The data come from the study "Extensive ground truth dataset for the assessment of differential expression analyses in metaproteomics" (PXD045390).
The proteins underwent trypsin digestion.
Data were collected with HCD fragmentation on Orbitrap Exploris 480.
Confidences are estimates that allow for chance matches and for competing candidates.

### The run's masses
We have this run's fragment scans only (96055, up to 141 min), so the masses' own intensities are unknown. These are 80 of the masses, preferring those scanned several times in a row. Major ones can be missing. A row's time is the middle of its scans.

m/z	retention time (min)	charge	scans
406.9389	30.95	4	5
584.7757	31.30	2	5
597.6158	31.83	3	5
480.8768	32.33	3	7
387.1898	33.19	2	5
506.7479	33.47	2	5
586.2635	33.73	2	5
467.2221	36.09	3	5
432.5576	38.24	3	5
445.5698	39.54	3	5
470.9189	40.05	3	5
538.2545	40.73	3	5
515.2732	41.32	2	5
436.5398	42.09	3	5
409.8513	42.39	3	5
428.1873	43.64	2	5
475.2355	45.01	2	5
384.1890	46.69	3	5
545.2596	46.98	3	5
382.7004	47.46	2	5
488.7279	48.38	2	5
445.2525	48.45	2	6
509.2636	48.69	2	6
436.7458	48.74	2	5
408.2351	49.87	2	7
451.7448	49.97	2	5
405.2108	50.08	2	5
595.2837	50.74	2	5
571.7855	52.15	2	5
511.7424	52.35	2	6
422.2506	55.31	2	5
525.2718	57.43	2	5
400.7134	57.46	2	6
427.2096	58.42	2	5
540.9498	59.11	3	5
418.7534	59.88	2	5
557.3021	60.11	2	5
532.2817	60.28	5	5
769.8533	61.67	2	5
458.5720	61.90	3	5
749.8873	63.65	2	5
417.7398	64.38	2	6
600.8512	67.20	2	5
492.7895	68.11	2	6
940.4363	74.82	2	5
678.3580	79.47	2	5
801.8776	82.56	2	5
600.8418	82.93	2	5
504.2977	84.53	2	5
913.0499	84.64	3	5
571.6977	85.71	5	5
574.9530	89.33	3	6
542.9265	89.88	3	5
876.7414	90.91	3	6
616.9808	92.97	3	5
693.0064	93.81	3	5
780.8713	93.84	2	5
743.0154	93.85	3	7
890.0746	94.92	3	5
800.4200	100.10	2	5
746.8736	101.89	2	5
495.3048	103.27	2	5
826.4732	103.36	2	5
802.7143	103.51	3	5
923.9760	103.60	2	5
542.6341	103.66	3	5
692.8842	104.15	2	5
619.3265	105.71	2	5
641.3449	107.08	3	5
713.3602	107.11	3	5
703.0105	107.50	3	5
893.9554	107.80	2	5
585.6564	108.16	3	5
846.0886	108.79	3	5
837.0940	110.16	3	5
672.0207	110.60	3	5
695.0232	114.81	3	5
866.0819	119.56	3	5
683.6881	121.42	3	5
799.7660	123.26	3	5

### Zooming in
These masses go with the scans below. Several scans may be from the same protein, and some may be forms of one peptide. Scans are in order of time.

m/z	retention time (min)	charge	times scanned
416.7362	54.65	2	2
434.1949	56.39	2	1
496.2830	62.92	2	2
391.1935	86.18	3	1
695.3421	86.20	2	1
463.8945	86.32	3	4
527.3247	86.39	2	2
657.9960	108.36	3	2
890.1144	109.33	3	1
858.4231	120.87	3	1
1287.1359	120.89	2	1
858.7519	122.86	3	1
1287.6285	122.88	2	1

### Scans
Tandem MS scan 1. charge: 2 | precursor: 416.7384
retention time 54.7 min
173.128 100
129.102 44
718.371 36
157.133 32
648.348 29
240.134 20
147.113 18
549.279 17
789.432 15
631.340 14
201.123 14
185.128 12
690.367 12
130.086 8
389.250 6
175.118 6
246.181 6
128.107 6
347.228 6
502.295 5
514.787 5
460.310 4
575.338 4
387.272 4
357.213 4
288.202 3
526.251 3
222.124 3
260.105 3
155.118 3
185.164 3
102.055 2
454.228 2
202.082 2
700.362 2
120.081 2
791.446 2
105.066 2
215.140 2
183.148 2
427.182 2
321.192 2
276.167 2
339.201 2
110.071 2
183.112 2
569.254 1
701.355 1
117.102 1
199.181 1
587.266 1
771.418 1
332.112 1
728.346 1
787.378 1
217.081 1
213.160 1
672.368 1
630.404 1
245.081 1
Assigned peaks: 157.13 a2, 175.12 y1, 185.13 b2, 276.17 y2, 389.25 y3, 549.28 y4, 648.35 y5
Best match: AIVC(+57.02)ITR
ID confidence: very likely, 95%
Another precursor seems to contribute: SIEKVDDLTVK (3+, m/z 416.23): 147.11 y1, 201.12 b2, 246.18 y2, 347.23 y3, 460.31 y4, 575.34 y5, 690.37 y6, 787.38 b7, 789.43 y7

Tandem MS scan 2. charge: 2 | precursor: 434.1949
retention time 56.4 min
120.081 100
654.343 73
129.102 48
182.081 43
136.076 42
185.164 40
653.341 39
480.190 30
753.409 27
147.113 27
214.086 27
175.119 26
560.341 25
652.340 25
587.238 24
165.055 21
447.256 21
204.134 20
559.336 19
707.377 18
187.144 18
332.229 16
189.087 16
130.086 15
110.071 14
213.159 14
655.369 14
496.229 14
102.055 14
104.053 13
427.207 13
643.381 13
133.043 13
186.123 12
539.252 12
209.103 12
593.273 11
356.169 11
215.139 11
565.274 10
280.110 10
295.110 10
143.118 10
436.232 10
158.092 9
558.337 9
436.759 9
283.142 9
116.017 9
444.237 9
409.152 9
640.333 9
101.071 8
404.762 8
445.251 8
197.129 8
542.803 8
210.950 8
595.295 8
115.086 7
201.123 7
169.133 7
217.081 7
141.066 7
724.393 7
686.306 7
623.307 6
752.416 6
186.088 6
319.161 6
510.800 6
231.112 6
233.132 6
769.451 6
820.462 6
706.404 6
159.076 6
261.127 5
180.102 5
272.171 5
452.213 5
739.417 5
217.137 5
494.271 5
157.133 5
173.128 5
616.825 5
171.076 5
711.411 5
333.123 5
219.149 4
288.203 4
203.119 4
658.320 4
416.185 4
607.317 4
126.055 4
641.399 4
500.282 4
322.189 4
Assigned peaks: 110.07 Imm-H, 120.08 Imm-F, 133.04 Imm-C(cam), 136.08 Imm-Y, 182.08 y1, 209.10 b2, 356.17 b3, 427.21 b4, 587.24 b5, 686.31 b6
Best match: AHFAC(+57.02)VY
ID confidence: toss-up, 40%

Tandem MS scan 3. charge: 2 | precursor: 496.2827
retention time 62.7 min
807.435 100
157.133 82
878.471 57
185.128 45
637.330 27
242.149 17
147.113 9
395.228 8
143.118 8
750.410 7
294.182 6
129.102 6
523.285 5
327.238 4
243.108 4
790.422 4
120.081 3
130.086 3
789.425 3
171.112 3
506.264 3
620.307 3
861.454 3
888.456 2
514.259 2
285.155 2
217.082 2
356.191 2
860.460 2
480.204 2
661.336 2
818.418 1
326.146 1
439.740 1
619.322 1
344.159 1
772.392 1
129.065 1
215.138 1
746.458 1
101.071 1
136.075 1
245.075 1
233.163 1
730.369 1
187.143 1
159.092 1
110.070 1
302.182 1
Assigned peaks: 101.07 Imm-Q, 120.08 Imm-F, 129.07 int AG, 129.10 y1-H2O, 130.09 y1-NH3, 143.12 int GL-CO, 147.11 y1, 157.13 a2, 171.11 int GL, 185.13 b2, 242.15 b3, 243.11 int NQ, 285.16 int GLN, 294.18 y2, 326.15 int NQT-H2O, 344.16 int NQT, 356.19 int LNQ, 395.23 y3, 439.74 y8++, 506.26 y4-NH3, 523.29 y4, 619.32 y5-H2O, 620.31 y5-NH3, 637.33 y5, 750.41 y6, 789.43 y7-H2O, 807.44 y7, 860.46 y8-H2O, 878.47 y8
Best match: LAGLNQTFK
ID confidence: near certain, 99%

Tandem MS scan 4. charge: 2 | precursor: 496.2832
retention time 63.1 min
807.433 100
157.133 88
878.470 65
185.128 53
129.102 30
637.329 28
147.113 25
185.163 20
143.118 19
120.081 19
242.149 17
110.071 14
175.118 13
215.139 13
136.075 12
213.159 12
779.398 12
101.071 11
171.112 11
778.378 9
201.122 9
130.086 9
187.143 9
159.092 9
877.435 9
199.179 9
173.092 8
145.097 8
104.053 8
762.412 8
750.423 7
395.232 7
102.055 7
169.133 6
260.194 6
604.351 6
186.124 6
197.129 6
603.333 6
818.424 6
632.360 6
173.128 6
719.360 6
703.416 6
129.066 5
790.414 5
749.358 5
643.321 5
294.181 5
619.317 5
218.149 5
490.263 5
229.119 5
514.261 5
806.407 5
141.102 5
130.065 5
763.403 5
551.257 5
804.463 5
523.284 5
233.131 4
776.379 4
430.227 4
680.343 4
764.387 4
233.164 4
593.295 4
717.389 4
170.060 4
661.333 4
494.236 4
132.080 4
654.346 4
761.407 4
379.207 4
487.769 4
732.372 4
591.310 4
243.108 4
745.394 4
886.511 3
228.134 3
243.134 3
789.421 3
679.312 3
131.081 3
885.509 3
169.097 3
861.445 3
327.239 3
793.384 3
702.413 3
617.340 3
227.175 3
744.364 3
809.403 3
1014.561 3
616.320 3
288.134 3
Same precursor as scan 3 and at about the same time. The peaks in common include scan 3's b3, y1, y2, y3, y4, y5, y7 and y8.
Assigned peaks: 101.07 Imm-Q, 120.08 Imm-F, 129.07 int AG, 129.10 y1-H2O, 130.09 y1-NH3, 143.12 int GL-CO, 147.11 y1, 157.13 a2, 171.11 int GL, 185.13 b2, 228.13 int LN, 242.15 b3, 243.11 int NQ, 294.18 y2, 395.23 y3, 487.77 p-NH3++, 523.28 y4, 619.32 y5-H2O, 637.33 y5, 789.42 y7-H2O, 790.41 y7-NH3, 807.43 y7, 861.45 y8-NH3, 878.47 y8
Best match: LAGLNQTFK
ID confidence: near certain, 99%

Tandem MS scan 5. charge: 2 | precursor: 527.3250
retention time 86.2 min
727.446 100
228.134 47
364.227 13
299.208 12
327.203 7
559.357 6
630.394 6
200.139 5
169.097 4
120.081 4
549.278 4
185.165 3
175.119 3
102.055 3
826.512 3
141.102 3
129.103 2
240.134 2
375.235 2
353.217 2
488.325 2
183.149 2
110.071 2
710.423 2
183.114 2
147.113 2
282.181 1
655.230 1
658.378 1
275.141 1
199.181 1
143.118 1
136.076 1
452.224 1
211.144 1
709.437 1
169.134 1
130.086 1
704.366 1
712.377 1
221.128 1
Assigned peaks: 141.10 int PA-CO, 169.10 int PA, 175.12 y1, 200.14 a3, 228.13 b3, 240.13 int PAA, 299.21 a4, 327.20 b4, 353.22 int PAAI, 364.23 y7++, 375.24 y3, 559.36 y5, 630.39 y6, 709.44 y7-H2O, 710.42 y7-NH3, 727.45 y7, 826.51 y8
Best match: GGLVPAAIISR
ID confidence: near certain, 99%

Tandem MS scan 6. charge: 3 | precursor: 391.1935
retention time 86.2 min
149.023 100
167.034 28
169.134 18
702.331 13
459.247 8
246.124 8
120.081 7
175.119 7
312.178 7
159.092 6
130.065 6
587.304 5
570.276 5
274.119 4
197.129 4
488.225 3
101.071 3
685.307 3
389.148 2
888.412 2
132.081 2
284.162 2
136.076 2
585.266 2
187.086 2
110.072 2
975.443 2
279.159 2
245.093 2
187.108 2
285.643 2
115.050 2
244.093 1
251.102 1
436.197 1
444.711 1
Assigned peaks: 101.07 Imm-Q, 110.07 Imm-H, 120.08 Imm-F, 159.09 Imm-W, 169.13 a2, 175.12 y1, 197.13 b2, 284.16 b3, 285.64 y4-NH3++, 312.18 y2, 389.15 int SWD, 436.20 y6-NH3++, 444.71 y6++, 459.25 y3, 488.23 y7++, 570.28 y4-NH3, 585.27 b5, 587.30 y4, 685.31 y5-NH3, 702.33 y5, 888.41 y6, 975.44 y7
Best match: PVSWDQFHR
ID confidence: near certain, 99%

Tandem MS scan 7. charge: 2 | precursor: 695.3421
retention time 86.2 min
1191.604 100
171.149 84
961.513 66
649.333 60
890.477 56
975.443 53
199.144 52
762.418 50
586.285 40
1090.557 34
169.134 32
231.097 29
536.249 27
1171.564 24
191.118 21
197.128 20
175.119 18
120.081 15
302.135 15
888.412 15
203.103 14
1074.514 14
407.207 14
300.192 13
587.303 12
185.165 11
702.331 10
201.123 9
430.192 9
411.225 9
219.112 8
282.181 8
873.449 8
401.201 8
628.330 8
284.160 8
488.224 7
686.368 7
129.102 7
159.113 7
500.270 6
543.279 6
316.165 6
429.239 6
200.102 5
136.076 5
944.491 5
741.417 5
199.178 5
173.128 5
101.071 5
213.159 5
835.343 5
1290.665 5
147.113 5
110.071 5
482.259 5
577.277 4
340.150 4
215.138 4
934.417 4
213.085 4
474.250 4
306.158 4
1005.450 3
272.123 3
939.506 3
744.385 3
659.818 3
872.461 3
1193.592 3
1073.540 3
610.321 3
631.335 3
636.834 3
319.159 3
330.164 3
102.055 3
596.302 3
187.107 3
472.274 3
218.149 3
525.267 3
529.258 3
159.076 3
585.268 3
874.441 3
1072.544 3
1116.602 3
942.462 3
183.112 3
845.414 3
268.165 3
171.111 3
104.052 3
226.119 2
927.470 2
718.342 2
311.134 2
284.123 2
Relative to scan 6, the neutral mass is about 218.11 Da heavier. Shared peaks include that scan's y1, y4, y5, y6, y7 and y7++.
Assigned peaks: 101.07 Imm-Q, 110.07 Imm-H, 120.08 Imm-F, 175.12 y1, 191.12 a2, 219.11 b2, 284.16 int PVS, 316.17 b3, 488.22 y7++, 577.28 y9-H2O++, 585.27 int PVSWD, 586.29 y9++, 587.30 y4, 659.82 y10++, 702.33 y5, 888.41 y6, 975.44 y7, 1074.51 y8, 1171.56 y9
Best match: AFPVSWDQFHR
ID confidence: near certain, 99%
Another precursor seems to contribute: VVTEAQIIETMR (2+, m/z 695.37): 199.14 b2, 300.19 b3, 306.16 y2, 407.21 y3, 500.27 b5, 536.25 y4, 628.33 b6, 649.33 y5, 741.42 b7, 762.42 y6, 890.48 y7, 961.51 y8, 1090.56 y9, 1191.60 y10, 1290.67 y11

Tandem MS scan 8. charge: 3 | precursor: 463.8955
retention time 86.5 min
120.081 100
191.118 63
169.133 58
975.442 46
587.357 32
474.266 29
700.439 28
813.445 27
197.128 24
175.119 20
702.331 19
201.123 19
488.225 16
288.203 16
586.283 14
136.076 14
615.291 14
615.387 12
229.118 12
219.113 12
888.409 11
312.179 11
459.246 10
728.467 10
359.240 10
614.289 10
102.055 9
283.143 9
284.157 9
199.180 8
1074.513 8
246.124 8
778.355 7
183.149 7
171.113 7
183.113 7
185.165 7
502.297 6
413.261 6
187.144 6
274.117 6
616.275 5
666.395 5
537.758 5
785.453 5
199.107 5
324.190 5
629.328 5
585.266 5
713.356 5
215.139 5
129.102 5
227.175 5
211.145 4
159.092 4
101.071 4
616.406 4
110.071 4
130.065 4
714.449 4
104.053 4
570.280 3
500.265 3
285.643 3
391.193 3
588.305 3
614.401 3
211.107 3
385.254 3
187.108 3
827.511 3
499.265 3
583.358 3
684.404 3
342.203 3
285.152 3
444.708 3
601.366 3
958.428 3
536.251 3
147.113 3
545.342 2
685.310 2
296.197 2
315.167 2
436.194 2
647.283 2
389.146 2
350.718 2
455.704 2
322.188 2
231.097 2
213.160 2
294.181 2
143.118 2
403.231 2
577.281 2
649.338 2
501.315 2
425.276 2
Same neutral mass as scan 7, at another charge and at about the same time. Recurring here: scan 7's b2, y1, y5, y6, y7, y7++, y8 and y9++.
Assigned peaks: 101.07 Imm-Q, 110.07 Imm-H, 120.08 Imm-F, 159.09 Imm-W, 175.12 y1, 191.12 a2, 219.11 b2, 285.64 y4-NH3++, 312.18 y2, 389.15 int SWD, 391.19 y9+++, 436.19 y6-NH3++, 444.71 y6++, 459.25 y3, 488.23 y7++, 537.76 y8++, 570.28 y4-NH3, 577.28 y9-H2O++, 585.27 int PVSWD, 586.28 y9++, 685.31 y5-NH3, 702.33 y5, 888.41 y6, 975.44 y7, 1074.51 y8
Best match: AFPVSWDQFHR
ID confidence: near certain, 99%

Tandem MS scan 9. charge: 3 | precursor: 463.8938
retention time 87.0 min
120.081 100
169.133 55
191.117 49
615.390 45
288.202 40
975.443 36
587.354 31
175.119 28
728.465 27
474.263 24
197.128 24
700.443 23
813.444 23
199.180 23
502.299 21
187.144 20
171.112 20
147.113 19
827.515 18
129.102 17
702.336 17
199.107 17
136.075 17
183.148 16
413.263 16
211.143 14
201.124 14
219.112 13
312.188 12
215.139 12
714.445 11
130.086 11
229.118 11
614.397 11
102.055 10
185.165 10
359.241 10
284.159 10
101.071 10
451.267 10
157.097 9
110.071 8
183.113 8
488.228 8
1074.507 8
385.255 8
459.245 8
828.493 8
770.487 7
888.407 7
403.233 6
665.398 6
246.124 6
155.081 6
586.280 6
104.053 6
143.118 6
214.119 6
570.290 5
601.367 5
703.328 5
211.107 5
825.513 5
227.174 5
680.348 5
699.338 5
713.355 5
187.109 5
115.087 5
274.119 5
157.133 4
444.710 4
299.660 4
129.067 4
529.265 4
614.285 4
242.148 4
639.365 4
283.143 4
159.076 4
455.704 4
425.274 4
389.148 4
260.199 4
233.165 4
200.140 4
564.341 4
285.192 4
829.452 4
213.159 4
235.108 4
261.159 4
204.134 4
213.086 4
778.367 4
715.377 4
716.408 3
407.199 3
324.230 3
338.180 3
The same precursor as scan 8 and at about the same time. Shared peaks include scan 8's y3, y5, y6, y6++, y7, y7++, y8 and y9++.
Assigned peaks: 101.07 Imm-Q, 110.07 Imm-H, 120.08 Imm-F, 175.12 y1, 191.12 a2, 219.11 b2, 284.16 int PVS, 389.15 int SWD, 444.71 y6++, 459.25 y3, 488.23 y7++, 570.29 y4-NH3, 586.28 y9++, 702.34 y5, 888.41 y6, 975.44 y7, 1074.51 y8
Best match: AFPVSWDQFHR
ID confidence: near certain, 99%

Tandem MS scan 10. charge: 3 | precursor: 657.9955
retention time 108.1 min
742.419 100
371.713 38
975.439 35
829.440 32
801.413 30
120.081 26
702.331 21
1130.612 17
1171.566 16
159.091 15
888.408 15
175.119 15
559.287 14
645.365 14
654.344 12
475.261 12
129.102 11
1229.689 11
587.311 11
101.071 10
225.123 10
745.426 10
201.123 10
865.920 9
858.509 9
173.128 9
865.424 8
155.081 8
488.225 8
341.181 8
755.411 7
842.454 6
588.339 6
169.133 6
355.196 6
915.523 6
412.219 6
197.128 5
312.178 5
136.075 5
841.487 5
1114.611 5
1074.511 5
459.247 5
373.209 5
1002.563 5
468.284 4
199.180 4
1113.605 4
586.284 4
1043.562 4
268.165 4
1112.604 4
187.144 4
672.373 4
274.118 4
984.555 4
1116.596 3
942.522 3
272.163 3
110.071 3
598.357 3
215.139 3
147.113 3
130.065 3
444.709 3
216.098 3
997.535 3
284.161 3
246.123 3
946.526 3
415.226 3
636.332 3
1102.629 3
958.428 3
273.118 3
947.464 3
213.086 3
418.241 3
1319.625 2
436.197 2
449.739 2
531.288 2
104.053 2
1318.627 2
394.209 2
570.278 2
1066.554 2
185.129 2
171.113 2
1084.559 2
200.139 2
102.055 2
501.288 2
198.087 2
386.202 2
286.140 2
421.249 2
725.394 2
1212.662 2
Compared with scan 7, this peptide measures about 582.30 Da heavier. Recurring here: that scan's y4, y5, y6, y7, y7++, y8, y9 and y9++. Shifted by that mass: scan 7's b2 to 801.41 (b7 here).
Assigned peaks: 101.07 Imm-Q, 102.06 a1, 110.07 Imm-H, 120.08 Imm-F, 159.09 Imm-W, 175.12 y1, 215.14 a2, 225.12 b2-H2O, 284.16 int PVS, 312.18 y2, 341.18 int PDK, 412.22 int PDKA, 436.20 y6-NH3++, 444.71 y6++, 449.74 b8++, 459.25 y3, 488.23 y7++, 559.29 int PDKAF, 570.28 y4-NH3, 586.28 y9++, 587.31 y4, 636.33 b6-H2O, 654.34 b6, 702.33 y5, 801.41 b7, 865.42 y14++, 865.92 y14++ iso1, 888.41 y6, 975.44 y7, 997.54 b9, 1066.55 b10-H2O, 1074.51 y8, 1084.56 b10, 1171.57 y9, 1318.63 y10, 1319.63 y10 iso1
Best match: (+42.01)-SLPDKAFPVSWDQFHR
ID confidence: near certain, 99%
Another precursor seems to contribute: KLLDQFLGSQVPGLGGSVR (3+, m/z 657.71): 418.24 y4, 475.26 y5, 598.36 b5, 645.37 y7, 742.42 y8, 745.43 b6, 841.49 y9, 858.51 b7, 915.52 b8, 1002.56 b9, 1113.61 y12, 1130.61 b10, 1229.69 b11

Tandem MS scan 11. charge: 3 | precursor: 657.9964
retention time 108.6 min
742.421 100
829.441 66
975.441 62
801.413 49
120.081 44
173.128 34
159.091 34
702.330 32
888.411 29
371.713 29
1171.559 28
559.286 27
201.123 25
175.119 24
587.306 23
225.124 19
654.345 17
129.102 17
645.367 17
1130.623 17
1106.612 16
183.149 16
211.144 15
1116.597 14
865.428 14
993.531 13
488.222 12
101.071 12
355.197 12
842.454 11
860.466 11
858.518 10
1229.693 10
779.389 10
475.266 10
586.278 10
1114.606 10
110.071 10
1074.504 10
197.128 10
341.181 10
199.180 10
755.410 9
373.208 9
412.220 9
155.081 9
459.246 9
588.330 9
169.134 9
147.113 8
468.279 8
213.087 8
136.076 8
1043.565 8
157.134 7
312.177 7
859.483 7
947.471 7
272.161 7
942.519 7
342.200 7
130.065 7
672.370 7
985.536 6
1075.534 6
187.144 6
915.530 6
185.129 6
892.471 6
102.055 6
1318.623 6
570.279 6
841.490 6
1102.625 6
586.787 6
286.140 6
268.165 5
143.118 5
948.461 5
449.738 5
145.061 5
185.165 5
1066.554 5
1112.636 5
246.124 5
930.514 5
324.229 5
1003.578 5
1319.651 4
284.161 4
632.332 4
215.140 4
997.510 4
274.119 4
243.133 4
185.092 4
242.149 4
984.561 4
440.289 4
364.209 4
The same precursor as scan 10 and at about the same time. Recurring here: that scan's y6, y7, y7++, y8, y9, y9++, y10 and y14++.
Assigned peaks: 101.07 Imm-Q, 102.06 a1, 110.07 Imm-H, 120.08 Imm-F, 159.09 Imm-W, 175.12 y1, 215.14 a2, 225.12 b2-H2O, 243.13 b2, 284.16 int PVS, 312.18 y2, 341.18 int PDK, 412.22 int PDKA, 449.74 b8++, 459.25 y3, 488.22 y7++, 559.29 int PDKAF, 570.28 y4-NH3, 586.28 y9++, 587.31 y4, 654.35 b6, 702.33 y5, 801.41 b7, 865.43 y14++, 888.41 y6, 975.44 y7, 1066.55 b10-H2O, 1074.50 y8, 1171.56 y9, 1318.62 y10
Best match: (+42.01)-SLPDKAFPVSWDQFHR
ID confidence: near certain, 99%
Another precursor seems to contribute: KLLDQFLGSQVPGLGGSVR (3+, m/z 657.71): 645.37 y7, 742.42 y8, 841.49 y9, 915.53 b8, 1130.62 b10, 1229.69 b11

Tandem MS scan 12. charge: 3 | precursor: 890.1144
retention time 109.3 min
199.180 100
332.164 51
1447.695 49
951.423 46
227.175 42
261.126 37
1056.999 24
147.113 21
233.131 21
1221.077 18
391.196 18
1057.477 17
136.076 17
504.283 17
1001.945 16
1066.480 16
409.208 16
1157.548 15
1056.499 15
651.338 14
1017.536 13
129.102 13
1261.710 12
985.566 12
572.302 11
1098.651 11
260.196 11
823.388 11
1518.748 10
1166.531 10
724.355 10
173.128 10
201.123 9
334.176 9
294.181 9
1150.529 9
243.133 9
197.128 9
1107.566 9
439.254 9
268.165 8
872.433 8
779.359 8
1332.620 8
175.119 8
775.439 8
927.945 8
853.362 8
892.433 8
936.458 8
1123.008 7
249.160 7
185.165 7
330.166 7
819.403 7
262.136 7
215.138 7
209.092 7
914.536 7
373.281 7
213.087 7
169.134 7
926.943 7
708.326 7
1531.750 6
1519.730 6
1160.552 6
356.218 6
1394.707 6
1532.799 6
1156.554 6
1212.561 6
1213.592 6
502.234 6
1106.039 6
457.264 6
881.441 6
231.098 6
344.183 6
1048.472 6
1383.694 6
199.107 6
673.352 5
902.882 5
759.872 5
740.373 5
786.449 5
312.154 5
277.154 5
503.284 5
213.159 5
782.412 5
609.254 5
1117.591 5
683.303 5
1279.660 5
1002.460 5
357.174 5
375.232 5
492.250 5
Assigned peaks: 129.10 y1-H2O, 136.08 Imm-Y, 147.11 y1, 199.18 a2, 227.18 b2, 260.20 y2, 312.15 int ETV-H2O, 330.17 int ETV, 344.18 int IET, 356.22 b3, 373.28 y3, 439.25 b4-H2O, 457.26 b4, 775.44 y7, 926.94 y16++, 1017.54 y9, 1056.50 y18++, 1057.00 y18++ iso1, 1106.04 y19++, 1156.55 y20++, 1212.56 y21-NH3++, 1221.08 y21++, 1279.66 y11, 1394.71 y12, 1531.75 y13
Best match: LIETVC(+57.02)VASYHDYVNQGDMVLLK picked at isotope +1
ID confidence: near certain, 99%

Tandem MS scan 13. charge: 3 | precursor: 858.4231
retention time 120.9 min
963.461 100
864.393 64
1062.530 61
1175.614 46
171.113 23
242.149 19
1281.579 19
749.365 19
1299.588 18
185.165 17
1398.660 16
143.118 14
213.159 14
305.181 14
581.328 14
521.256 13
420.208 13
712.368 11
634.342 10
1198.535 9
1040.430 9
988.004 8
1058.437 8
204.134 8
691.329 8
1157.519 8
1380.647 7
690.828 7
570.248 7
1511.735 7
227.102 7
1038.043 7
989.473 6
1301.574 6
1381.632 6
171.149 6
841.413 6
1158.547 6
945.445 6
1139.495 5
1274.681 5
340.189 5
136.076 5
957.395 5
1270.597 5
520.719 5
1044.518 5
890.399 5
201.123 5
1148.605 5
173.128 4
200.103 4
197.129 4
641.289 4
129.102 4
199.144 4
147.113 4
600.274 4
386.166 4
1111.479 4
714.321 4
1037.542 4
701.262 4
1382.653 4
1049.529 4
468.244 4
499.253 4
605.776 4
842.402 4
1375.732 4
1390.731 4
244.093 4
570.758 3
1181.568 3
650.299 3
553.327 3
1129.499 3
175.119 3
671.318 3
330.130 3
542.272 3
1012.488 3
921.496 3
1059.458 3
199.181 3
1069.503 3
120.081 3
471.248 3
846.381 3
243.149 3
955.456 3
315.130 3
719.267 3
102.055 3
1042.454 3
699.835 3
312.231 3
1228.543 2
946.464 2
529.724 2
Assigned peaks: 102.06 Imm-E, 129.10 y1-H2O, 143.12 a2, 147.11 y1, 171.11 b2, 171.15 int VV-CO, 173.13 int TV-CO, 185.17 int VL-CO, 199.14 int VV, 201.12 int TV, 204.13 y2, 213.16 int VL, 227.10 int PE, 242.15 b3, 244.09 int EN, 305.18 y3, 330.13 int VDD, 420.21 y4, 468.24 b5, 521.26 y5, 581.33 b6, 634.34 y6, 712.37 b7, 749.37 y7, 841.41 b8, 846.38 y8-H2O, 864.39 y8, 945.45 y9-H2O, 955.46 b9, 963.46 y9, 1044.52 y10-H2O, 1062.53 y10, 1069.50 b11, 1175.61 y11, 1198.54 b12, 1274.68 y12, 1281.58 b13-H2O, 1299.59 b13, 1375.73 y13, 1380.65 b14-H2O, 1381.63 b14-NH3, 1398.66 b14, 1511.74 b15
Best match: GIAPELMENGGETVLVVDDLTDTGK
ID confidence: near certain, 99%

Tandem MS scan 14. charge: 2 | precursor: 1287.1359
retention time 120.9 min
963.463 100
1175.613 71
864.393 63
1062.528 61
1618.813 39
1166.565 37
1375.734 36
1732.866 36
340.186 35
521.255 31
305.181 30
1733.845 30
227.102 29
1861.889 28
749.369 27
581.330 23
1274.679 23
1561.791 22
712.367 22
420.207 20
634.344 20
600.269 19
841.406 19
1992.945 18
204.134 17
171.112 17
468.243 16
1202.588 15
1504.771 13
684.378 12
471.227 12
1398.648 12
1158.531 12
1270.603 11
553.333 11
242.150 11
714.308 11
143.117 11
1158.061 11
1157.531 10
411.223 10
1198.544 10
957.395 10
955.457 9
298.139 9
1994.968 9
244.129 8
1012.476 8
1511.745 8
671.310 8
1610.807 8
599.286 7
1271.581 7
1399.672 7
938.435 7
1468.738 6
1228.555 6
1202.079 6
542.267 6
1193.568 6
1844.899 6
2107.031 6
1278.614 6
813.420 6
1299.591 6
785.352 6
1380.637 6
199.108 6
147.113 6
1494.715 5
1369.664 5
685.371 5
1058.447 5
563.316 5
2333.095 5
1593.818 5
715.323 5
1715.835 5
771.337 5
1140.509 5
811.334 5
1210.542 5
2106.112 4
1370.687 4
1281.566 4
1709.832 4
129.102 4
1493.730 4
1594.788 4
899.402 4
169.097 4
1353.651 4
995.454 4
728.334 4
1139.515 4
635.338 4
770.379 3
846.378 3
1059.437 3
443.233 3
The same neutral mass as scan 13, at another charge and at about the same time. Shared peaks include scan 13's y6, y7, y8, y9, y10, y11, y12 and y13.
Assigned peaks: 129.10 y1-H2O, 143.12 a2, 147.11 y1, 169.10 int AP, 171.11 b2, 199.11 int PE-CO, 204.13 y2, 227.10 int PE, 242.15 b3, 298.14 int APE, 305.18 y3, 340.19 int PEL, 411.22 int IAPE, 420.21 y4, 468.24 b5, 471.23 int PELM, 521.26 y5, 553.33 a6, 563.32 b6-H2O, 581.33 b6, 600.27 int PELME, 634.34 y6, 684.38 a7, 712.37 b7, 714.31 int PELMEN, 749.37 y7, 813.42 a8, 841.41 b8, 846.38 y8-H2O, 864.39 y8, 938.44 b9-NH3, 955.46 b9, 963.46 y9, 995.45 b10-NH3, 1012.48 b10, 1062.53 y10, 1158.06 y22-NH3++, 1166.57 y22++, 1175.61 y11, 1193.57 y23-NH3++, 1198.54 b12, 1202.08 y23++, 1202.59 y23++ iso1, 1274.68 y12, 1278.61 p-NH3++, 1281.57 b13-H2O, 1299.59 b13, 1375.73 y13, 1380.64 b14-H2O, 1398.65 b14, 1493.73 b15-H2O, 1494.72 b15-NH3, 1504.77 y14, 1511.75 b15, 1561.79 y15, 1610.81 b16, 1618.81 y16, 1715.84 y17-NH3, 1732.87 y17, 1861.89 y18, 1992.95 y19
Best match: GIAPELMENGGETVLVVDDLTDTGK
ID confidence: near certain, 99%

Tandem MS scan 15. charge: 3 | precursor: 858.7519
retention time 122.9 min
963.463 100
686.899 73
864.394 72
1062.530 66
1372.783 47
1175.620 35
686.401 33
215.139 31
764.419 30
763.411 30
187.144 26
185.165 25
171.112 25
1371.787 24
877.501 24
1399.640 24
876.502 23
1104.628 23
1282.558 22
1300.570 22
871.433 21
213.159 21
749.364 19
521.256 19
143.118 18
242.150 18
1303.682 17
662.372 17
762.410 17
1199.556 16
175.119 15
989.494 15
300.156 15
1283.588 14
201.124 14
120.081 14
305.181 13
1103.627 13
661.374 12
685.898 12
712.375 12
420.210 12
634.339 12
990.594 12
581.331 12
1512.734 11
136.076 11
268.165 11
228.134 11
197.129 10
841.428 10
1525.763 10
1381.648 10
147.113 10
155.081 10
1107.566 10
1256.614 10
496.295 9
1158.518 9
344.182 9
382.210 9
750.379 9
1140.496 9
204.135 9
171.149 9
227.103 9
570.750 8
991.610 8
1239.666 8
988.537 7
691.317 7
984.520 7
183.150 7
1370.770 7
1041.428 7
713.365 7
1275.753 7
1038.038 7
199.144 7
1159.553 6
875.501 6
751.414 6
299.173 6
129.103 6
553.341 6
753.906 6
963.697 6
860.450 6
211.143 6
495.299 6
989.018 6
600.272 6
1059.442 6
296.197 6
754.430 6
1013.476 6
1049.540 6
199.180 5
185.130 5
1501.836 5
Against scan 14, this peptide measures about 0.98 Da heavier. The peaks in common include scan 14's y4, y5, y6, y7, y8, y9, y10 and y11. Shifted by that mass: that scan's b13 to 1300.57, b14 to 1399.64, b15 to 1512.73.
Assigned peaks: 129.10 y1-H2O, 143.12 a2, 147.11 y1, 171.11 b2, 204.14 y2, 242.15 b3, 305.18 y3, 420.21 y4, 521.26 y5, 581.33 b6, 600.27 int PELME, 634.34 y6, 712.38 b7, 749.36 y7, 864.39 y8, 963.46 y9, 1062.53 y10, 1175.62 y11, 1282.56 b13-H2O, 1300.57 b13, 1381.65 b14-H2O, 1399.64 b14, 1512.73 b15
Best match: GIAPELMEN(+0.98)GGETVLVVDDLTDTGK
ID confidence: very likely, 90%

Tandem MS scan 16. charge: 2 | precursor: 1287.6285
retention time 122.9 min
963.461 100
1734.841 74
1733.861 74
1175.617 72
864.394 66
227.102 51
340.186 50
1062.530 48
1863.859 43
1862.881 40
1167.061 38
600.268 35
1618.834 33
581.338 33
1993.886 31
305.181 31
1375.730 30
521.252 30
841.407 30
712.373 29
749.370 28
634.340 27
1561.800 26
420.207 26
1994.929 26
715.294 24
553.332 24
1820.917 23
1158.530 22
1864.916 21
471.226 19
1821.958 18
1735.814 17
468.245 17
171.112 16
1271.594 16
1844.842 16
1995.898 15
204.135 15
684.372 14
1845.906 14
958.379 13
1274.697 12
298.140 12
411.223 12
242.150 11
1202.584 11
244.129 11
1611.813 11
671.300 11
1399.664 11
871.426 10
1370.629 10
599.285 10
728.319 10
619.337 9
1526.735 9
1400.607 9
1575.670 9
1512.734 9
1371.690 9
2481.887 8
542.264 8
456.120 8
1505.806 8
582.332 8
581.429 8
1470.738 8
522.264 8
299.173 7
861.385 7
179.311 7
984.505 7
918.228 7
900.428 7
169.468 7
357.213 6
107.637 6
The same neutral mass as scan 15, at another charge and at about the same time. Recurring here: that scan's y4, y5, y6, y7, y8, y9, y10 and y11.
Assigned peaks: 171.11 b2, 204.14 y2, 227.10 int PE, 242.15 b3, 298.14 int APE, 305.18 y3, 340.19 int PEL, 411.22 int IAPE, 420.21 y4, 468.25 b5, 471.23 int PELM, 521.25 y5, 553.33 a6, 581.34 b6, 600.27 int PELME, 634.34 y6, 684.37 a7, 712.37 b7, 715.29 int PELMEN(+0.98), 749.37 y7, 841.41 b8, 864.39 y8, 963.46 y9, 1062.53 y10, 1158.53 y22-NH3++, 1167.06 y22++, 1175.62 y11, 1202.58 y23++, 1274.70 y12, 1375.73 y13, 1399.66 b14, 1512.73 b15, 1561.80 y15, 1611.81 b16, 1618.83 y16, 1733.86 y17, 1844.84 y18-H2O, 1862.88 y18
Best match: GIAPELMEN(+0.98)GGETVLVVDDLTDTGK
ID confidence: near certain, 99%

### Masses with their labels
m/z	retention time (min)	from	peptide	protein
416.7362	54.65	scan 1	AIVC(+57.02)ITR	gpt
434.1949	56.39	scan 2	AHFAC(+57.02)VY (only a guess)	gpt, if the peptide is right
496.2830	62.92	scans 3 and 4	LAGLNQTFK	gpt
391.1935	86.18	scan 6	PVSWDQFHR	gpt
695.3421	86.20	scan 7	AFPVSWDQFHR	gpt
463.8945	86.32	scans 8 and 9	AFPVSWDQFHR	gpt
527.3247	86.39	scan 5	GGLVPAAIISR	gpt
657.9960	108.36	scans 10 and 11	(+42.01)-SLPDKAFPVSWDQFHR	gpt
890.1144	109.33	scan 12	LIETVC(+57.02)VASYHDYVNQGDMVLLK picked at isotope +1	gpt
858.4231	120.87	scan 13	GIAPELMENGGETVLVVDDLTDTGK	gpt
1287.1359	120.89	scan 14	GIAPELMENGGETVLVVDDLTDTGK	gpt
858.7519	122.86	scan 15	GIAPELMEN(+0.98)GGETVLVVDDLTDTGK	gpt
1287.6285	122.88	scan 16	GIAPELMEN(+0.98)GGETVLVVDDLTDTGK	gpt

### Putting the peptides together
- Scans 1, 3, 4, 5, 6, 7, 8, 9, 10, 11, 12, 13, 14, 15 and 16: 8 peptides of Xanthine-guanine phosphoribosyltransferase (gpt, Q1MHW9, Rhizobium johnstonii). These scans cover residues 2-17, 26-52 and 58-105 of its 164 residues. Scan 2 may belong here too.